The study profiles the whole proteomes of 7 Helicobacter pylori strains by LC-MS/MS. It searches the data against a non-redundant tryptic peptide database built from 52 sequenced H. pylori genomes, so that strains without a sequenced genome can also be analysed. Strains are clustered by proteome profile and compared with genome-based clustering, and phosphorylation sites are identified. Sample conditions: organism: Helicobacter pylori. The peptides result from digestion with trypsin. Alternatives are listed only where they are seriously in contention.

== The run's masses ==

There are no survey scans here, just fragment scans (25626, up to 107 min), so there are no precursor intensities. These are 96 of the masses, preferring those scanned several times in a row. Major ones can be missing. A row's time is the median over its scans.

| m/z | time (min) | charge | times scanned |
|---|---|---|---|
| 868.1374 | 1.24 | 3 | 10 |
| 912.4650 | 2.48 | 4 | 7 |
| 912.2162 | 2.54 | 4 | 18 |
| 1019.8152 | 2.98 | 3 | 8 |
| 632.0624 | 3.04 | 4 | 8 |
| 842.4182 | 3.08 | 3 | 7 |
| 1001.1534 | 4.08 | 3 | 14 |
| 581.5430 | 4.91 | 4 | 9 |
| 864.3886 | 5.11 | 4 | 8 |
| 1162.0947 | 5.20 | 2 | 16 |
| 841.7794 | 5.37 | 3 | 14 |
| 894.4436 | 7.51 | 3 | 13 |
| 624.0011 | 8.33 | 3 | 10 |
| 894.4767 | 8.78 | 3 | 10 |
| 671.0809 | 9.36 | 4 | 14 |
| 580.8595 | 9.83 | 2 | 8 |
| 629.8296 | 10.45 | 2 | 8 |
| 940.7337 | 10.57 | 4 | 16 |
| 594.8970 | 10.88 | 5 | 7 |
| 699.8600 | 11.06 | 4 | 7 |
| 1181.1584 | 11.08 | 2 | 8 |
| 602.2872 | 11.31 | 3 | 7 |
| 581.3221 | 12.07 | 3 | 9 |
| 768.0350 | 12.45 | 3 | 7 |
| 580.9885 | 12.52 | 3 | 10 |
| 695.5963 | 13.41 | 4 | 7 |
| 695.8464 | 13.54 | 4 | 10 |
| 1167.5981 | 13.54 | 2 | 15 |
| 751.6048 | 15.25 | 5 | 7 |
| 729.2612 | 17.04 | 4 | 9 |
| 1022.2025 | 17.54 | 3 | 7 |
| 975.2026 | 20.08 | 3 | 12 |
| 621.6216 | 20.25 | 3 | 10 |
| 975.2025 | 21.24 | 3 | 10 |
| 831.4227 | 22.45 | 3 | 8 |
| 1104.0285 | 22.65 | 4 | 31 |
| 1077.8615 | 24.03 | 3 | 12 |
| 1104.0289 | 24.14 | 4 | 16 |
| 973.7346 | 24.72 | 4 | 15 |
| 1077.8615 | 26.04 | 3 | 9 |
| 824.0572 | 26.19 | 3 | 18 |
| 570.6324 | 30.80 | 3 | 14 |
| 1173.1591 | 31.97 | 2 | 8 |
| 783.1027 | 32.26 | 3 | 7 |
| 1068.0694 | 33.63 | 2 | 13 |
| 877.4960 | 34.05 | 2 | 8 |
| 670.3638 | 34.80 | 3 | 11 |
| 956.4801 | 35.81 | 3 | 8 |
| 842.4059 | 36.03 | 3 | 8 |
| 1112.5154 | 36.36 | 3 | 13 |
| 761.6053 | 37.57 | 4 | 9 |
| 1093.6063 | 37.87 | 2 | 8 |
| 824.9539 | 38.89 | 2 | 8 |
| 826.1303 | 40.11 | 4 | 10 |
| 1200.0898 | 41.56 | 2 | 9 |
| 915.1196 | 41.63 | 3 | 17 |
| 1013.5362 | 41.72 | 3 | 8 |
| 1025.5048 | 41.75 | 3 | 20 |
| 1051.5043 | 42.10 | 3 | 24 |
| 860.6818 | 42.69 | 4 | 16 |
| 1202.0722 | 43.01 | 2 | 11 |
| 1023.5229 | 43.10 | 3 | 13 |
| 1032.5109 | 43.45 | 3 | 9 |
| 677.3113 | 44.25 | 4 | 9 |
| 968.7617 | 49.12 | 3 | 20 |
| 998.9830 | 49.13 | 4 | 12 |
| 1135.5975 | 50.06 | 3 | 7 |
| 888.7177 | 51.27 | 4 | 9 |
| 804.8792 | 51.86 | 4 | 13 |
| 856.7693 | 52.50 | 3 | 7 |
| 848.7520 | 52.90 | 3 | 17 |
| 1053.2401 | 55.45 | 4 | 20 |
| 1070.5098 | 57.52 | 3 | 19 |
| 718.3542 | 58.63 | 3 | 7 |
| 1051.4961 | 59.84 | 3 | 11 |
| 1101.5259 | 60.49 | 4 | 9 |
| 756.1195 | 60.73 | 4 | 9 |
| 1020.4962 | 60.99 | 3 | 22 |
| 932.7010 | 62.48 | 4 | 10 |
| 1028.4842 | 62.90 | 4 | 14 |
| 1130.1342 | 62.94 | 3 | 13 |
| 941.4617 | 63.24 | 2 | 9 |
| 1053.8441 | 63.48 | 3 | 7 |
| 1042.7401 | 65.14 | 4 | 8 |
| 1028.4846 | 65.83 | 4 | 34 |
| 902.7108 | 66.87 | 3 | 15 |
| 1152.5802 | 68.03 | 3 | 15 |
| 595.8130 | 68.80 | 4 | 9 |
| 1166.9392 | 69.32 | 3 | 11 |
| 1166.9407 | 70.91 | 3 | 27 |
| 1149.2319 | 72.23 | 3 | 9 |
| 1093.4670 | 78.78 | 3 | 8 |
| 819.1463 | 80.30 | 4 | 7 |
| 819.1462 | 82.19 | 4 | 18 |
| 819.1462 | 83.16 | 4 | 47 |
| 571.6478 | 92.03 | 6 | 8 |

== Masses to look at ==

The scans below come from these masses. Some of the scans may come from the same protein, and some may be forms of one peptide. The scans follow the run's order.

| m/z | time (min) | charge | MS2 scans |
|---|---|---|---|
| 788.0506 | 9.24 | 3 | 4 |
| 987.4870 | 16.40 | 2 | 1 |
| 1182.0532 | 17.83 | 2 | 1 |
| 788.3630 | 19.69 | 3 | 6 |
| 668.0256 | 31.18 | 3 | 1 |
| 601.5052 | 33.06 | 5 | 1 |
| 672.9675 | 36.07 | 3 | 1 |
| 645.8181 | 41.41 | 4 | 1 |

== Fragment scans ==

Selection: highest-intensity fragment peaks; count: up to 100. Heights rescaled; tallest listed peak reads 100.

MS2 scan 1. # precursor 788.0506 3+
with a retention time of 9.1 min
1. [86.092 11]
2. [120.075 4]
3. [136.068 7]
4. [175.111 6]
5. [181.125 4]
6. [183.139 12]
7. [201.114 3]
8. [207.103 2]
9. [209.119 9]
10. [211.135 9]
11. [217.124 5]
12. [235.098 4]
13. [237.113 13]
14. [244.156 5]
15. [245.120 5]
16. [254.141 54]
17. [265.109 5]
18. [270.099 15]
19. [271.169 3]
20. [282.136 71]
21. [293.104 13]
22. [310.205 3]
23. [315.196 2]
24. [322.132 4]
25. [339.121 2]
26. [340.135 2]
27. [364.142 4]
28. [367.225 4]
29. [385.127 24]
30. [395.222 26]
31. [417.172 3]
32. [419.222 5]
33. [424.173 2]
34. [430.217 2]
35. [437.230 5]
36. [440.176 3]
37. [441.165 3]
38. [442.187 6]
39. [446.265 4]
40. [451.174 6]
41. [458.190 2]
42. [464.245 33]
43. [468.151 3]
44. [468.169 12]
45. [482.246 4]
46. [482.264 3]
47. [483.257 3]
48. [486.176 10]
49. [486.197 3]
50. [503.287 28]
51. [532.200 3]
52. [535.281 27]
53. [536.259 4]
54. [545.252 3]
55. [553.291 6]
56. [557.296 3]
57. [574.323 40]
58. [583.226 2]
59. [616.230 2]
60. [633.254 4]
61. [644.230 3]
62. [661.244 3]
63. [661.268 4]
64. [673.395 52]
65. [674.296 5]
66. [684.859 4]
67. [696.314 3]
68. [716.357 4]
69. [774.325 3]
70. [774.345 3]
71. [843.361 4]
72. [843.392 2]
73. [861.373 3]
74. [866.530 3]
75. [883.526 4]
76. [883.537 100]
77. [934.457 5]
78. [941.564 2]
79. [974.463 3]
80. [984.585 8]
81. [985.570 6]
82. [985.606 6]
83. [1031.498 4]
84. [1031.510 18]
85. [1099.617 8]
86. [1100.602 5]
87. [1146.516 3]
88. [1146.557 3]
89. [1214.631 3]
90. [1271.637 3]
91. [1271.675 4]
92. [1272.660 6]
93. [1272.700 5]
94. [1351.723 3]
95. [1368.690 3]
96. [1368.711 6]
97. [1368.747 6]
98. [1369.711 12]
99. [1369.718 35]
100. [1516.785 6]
Best candidate: DPNNGYISLEIDPFLEDDAPK (confidence 0.90)
Interpreted peaks: y5+ 545.252 | y6+ 674.296 | y8+ 934.457 | y9+ 1031.510 | y10+ 1146.516 | b4+ 441.165 | b6+ 661.268 | b7+ 774.345 | b8+ 861.373 | b9+ 974.463 | y4-NH3++ 207.103 | b6-NH3+ 644.230 | b8-H2O+ 843.361

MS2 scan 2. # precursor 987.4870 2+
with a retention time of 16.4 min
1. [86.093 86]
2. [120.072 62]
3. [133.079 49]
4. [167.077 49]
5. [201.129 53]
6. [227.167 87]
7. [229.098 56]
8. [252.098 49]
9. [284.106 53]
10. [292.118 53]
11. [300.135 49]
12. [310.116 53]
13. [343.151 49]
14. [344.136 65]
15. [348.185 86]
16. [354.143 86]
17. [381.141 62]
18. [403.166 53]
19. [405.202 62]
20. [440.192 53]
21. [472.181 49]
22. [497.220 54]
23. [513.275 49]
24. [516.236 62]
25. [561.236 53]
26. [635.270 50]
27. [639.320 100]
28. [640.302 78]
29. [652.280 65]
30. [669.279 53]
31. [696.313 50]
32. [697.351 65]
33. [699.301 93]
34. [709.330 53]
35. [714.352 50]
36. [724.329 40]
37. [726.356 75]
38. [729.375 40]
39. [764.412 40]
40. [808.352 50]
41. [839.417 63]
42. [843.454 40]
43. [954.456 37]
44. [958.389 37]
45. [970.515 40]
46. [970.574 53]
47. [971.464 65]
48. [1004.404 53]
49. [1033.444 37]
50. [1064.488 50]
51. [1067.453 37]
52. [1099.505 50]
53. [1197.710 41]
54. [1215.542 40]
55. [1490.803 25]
Best candidate: not identified

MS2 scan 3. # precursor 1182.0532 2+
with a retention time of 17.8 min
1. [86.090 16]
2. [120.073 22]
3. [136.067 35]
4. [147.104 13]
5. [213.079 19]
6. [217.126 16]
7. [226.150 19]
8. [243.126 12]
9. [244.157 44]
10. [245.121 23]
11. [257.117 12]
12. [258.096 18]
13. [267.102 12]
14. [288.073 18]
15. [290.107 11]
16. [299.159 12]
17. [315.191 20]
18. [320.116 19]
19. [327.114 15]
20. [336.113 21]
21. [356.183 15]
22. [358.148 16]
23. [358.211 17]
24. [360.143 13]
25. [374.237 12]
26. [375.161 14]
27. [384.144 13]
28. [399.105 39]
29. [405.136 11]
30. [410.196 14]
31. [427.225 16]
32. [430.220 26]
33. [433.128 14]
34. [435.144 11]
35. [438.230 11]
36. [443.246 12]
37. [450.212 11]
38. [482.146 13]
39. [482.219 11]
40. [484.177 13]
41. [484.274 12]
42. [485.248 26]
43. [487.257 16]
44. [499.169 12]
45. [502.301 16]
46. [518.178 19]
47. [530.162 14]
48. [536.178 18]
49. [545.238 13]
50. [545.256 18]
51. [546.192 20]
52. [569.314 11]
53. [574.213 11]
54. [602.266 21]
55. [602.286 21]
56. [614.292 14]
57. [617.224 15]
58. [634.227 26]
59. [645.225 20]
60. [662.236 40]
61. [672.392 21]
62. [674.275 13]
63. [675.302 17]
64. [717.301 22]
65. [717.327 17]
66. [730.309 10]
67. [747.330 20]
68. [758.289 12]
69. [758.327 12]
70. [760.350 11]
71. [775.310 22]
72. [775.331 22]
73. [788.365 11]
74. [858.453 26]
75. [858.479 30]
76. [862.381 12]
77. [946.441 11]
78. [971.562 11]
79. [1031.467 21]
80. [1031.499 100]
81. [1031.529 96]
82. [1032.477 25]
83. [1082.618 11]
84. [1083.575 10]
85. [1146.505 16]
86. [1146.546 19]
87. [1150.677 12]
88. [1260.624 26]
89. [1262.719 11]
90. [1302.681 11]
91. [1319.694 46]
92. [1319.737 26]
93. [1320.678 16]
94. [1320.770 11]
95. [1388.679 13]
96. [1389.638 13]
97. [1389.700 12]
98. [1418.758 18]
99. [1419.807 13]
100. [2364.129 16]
Best candidate: DPNN[+0.9840]GYISLEIDPFLEDDAPK (confidence 0.50); or DPN[+0.9840]NGYISLEIDPFLEDDAPK (confidence 0.15)
Same sequence; the site is what is uncertain.
Interpreted peaks for the first candidate: y5+ 545.256 | y9+ 1031.499 | y10+ 1146.546 | y12+ 1388.679 | b5+ 499.169 | b6+ 662.236 | b7+ 775.331 | b5-NH3+ 482.146 | b6-NH3+ 645.225 | b7-NH3+ 758.289 | a7+ 747.330

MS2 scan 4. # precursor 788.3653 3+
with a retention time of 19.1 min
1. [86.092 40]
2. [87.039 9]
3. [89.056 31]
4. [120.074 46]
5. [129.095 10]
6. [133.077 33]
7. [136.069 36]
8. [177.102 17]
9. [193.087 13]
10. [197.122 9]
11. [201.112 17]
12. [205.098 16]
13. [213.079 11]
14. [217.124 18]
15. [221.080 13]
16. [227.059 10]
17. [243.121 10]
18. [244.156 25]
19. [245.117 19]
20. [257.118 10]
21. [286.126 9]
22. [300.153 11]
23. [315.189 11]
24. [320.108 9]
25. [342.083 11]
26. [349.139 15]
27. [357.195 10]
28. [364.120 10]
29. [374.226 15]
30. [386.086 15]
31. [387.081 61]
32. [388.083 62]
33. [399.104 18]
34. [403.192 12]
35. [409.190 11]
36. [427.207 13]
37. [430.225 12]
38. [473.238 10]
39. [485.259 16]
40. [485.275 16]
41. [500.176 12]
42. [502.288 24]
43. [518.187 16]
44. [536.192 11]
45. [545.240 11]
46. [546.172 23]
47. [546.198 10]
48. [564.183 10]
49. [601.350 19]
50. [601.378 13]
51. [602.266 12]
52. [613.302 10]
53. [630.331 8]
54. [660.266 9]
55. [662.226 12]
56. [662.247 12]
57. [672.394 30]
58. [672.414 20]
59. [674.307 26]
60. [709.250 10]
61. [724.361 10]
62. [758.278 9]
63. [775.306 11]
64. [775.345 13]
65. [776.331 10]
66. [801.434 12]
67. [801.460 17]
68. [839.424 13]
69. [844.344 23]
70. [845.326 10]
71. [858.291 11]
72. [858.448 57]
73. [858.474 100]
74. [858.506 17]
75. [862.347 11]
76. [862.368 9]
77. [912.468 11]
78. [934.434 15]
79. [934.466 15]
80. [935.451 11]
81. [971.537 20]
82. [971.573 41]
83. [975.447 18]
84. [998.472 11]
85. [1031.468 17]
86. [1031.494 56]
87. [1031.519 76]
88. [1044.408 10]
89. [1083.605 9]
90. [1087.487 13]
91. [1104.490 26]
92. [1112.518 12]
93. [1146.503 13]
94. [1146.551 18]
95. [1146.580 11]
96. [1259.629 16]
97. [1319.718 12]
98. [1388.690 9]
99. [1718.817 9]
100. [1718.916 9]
Compared with scan 1, this peptide measures about 0.94 Da heavier. Recurring here: that scan's y6+, y8+ and y9+.
Best candidate: DPNN[+0.9840]GYISLEIDPFLEDDAPK (confidence 0.80); or DPN[+0.9840]NGYISLEIDPFLEDDAPK (confidence 0.10)
Same sequence; the site is what is uncertain.
Interpreted peaks for the first candidate: y4+ 430.225 | y6+ 674.307 | y8+ 934.466 | y9+ 1031.494 | y10+ 1146.551 | y11+ 1259.629 | y12+ 1388.690 | b6+ 662.247 | b7+ 775.345 | b8+ 862.368 | b9+ 975.447 | b10+ 1104.490 | b8-H2O+ 844.344 | b8-NH3+ 845.326 | b10-NH3+ 1087.487

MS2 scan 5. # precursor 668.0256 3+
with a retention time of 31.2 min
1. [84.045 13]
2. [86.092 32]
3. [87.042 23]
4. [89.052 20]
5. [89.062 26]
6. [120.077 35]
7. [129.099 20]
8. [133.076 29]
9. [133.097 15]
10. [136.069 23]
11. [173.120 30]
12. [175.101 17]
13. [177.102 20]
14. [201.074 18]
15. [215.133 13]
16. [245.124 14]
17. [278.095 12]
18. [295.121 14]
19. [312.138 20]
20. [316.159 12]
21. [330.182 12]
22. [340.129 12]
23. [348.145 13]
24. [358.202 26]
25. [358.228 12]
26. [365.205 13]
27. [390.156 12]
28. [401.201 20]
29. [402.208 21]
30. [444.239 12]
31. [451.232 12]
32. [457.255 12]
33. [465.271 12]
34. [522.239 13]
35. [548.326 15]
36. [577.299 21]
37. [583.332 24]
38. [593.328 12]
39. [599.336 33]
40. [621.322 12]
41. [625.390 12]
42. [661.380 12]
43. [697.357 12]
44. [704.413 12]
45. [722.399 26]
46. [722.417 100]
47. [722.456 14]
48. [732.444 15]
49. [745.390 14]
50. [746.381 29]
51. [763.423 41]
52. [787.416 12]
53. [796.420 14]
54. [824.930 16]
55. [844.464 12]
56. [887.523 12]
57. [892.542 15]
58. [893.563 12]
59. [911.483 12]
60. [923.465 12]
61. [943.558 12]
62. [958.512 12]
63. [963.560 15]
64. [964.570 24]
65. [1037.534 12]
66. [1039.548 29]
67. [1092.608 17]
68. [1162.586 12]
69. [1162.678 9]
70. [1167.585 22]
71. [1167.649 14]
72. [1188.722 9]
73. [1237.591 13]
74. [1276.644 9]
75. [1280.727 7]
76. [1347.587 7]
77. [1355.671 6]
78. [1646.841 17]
Best candidate: KILMNYFEAGLPFLAFK (confidence 0.90)
Interpreted peaks: y6+ 722.417 | y8+ 892.542 | y9+ 963.560 | y10+ 1092.608 | b6+ 763.423 | b8+ 1039.548 | b10+ 1167.585 | b5-NH3+ 583.332 | b6-NH3+ 746.381 | internal-LMNY 522.239 | Imm-E-H2O 84.045

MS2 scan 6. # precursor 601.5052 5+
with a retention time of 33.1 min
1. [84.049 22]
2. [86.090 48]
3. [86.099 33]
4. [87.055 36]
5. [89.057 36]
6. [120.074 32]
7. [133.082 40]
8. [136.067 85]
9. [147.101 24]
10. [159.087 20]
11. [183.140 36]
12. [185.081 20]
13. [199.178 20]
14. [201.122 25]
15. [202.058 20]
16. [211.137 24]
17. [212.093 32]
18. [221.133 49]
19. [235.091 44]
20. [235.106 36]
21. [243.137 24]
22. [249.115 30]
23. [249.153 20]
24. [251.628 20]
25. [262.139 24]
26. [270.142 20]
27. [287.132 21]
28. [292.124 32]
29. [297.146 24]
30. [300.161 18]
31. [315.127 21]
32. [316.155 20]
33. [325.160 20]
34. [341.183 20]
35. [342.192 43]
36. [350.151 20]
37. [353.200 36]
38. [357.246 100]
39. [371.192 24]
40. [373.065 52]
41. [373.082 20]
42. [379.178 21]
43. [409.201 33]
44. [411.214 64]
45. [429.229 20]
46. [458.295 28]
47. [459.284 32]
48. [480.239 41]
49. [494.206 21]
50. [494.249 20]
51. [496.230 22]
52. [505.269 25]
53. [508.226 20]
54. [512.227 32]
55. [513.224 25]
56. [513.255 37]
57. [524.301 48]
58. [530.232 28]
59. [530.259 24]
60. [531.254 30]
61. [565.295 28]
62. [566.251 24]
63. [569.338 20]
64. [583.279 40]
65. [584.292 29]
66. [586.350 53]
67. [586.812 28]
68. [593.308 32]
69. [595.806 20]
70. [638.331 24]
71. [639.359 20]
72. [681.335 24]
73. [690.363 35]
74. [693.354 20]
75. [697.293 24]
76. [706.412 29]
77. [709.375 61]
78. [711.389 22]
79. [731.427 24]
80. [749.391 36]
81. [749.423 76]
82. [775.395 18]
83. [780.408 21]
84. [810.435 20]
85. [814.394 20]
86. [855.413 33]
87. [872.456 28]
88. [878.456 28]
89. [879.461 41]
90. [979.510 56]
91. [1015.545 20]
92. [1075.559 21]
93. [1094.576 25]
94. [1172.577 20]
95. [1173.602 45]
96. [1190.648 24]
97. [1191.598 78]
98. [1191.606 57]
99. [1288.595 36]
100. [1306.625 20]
Best candidate: NSINTAPLEALNAYLLDPNTEYQTPLK (confidence 0.55); or NSINTAPLEALNAYLIDPNTEYQTPLK (confidence 0.35)
The I/L forms fit the peaks equally well.
Interpreted peaks for the first candidate: y3+ 357.246 | y4+ 458.295 | y5+ 586.350 | y6+ 749.423 | y7+ 878.456 | y8+ 979.510 | y10++ 595.806 | b5+ 530.259 | y5-NH3+ 569.338 | y9-H2O+ 1075.559 | y10-H2O+ 1172.577 | y10-NH3+ 1173.602 | y10-H2O++ 586.812 | y11-NH3+ 1288.595 | b5-NH3+ 513.224 | b6-H2O+ 583.279 | a1+ 87.055 | internal-TAP 270.142 | internal-NTA 287.132 | Imm-L/I 86.099

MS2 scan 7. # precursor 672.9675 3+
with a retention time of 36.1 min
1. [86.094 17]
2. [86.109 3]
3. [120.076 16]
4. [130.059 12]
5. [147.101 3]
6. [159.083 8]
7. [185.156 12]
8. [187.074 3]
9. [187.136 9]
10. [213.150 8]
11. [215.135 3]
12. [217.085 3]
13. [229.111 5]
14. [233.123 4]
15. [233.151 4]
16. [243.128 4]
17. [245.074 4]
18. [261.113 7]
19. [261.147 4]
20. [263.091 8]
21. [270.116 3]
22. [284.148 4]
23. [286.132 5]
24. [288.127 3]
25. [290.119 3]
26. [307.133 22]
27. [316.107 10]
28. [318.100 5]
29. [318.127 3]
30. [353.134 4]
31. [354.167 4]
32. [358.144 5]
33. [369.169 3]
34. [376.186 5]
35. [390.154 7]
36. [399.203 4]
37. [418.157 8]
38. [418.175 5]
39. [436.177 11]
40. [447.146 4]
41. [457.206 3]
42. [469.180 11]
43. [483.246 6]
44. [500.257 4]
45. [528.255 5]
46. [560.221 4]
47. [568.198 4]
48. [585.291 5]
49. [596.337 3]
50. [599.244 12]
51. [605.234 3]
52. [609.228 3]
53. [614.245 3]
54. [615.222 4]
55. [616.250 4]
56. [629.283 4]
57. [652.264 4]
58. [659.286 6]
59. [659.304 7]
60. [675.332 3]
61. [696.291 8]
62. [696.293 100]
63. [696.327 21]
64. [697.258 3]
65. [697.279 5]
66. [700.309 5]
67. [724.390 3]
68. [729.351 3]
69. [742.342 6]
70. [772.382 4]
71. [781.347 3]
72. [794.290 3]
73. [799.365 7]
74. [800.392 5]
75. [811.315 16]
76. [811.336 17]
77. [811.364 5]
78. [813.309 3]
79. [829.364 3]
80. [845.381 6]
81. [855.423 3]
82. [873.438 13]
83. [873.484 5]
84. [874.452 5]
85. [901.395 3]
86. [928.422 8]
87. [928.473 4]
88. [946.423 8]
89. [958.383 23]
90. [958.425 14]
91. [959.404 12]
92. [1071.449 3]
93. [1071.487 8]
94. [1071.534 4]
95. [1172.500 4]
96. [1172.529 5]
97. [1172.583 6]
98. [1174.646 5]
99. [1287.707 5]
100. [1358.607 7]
Best candidate: VLEDAMWTLFDPYEC[+57.0215]K (confidence 0.90)
Interpreted peaks: y3+ 436.177 | y4+ 599.244 | y5+ 696.293 | y6+ 811.336 | y7+ 958.383 | y8+ 1071.487 | y9+ 1172.529 | y10+ 1358.607 | y15++ 959.404 | b5+ 528.255 | b6+ 659.304 | b7+ 845.381 | b8+ 946.423 | y2-NH3+ 290.119 | y3-H2O+ 418.175 | y6-NH3+ 794.290 | y13-H2O++ 829.364 | b8-H2O+ 928.422 | internal-LFD 376.186 | Imm-L/I 86.094

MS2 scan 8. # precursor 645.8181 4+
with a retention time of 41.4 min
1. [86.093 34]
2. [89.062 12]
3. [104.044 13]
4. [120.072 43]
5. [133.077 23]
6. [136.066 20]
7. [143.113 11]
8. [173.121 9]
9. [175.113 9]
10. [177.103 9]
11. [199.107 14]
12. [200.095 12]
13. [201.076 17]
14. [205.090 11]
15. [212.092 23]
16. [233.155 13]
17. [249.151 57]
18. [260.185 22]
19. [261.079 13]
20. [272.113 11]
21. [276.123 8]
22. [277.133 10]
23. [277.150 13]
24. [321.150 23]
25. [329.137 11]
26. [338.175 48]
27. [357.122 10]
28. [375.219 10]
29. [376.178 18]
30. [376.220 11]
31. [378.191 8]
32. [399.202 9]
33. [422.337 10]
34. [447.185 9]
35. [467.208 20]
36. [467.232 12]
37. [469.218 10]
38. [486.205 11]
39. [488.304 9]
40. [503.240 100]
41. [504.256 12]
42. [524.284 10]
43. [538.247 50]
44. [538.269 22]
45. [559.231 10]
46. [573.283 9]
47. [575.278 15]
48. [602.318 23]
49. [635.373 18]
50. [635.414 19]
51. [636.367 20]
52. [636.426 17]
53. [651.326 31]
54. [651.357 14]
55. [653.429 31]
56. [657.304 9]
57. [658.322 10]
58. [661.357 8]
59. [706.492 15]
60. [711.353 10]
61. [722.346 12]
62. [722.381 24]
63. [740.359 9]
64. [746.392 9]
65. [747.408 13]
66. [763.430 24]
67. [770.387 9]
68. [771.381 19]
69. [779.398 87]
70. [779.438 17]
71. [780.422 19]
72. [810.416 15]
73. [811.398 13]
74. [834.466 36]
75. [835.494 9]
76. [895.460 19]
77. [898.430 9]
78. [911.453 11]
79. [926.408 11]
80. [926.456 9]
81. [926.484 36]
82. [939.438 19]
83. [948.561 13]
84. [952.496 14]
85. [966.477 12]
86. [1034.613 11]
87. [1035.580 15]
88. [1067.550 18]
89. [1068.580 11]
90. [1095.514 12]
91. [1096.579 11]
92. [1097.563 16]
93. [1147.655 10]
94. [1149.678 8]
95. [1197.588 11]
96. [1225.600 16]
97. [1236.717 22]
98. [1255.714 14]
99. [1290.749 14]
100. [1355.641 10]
Best candidate: VSMEGVEDRPGIAAEIFGALAEYR (confidence 0.90)
Interpreted peaks: y3+ 467.232 | y4+ 538.269 | y5+ 651.357 | y6+ 722.381 | y7+ 779.398 | y8+ 926.484 | y20++ 1067.550 | y22++ 1197.588 | b4+ 447.185 | b15++ 771.381 | y2-NH3+ 321.150 | y15-H2O++ 780.422 | b5-H2O+ 486.205

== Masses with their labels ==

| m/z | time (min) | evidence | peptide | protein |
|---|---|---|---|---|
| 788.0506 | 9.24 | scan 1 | DPNNGYISLEIDPFLEDDAPK | tal |
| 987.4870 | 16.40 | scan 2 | unknown | - |
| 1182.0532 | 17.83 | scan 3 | DPNN[+0.9840]GYISLEIDPFLEDDAPK (only a guess) | tal, if the peptide is right |
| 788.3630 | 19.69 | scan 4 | DPNN[+0.9840]GYISLEIDPFLEDDAPK (site uncertain) | tal |
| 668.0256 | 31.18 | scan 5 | KILMNYFEAGLPFLAFK | nrdA |
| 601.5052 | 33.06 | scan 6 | NSINTAPLEALNAYLLDPNTEYQTPLK (I or L uncertain) | tal |
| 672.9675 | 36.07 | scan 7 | VLEDAMWTLFDPYEC[+57.0215]K | nrdA |
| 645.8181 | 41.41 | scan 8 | VSMEGVEDRPGIAAEIFGALAEYR | lysC |

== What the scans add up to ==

- Scans 1, 4 and 6: 2 peptides of Transaldolase (tal, A0AAE7P948). These scans cover residues 87-107 and 246-272 of its 316 residues. Scan 3 may belong here too.
- Scans 5 and 7: 2 peptides of Ribonucleoside-diphosphate reductase subunit alpha (nrdA, Q9ZLF9). These scans cover residues 338-353 and 389-405 of its 788 residues.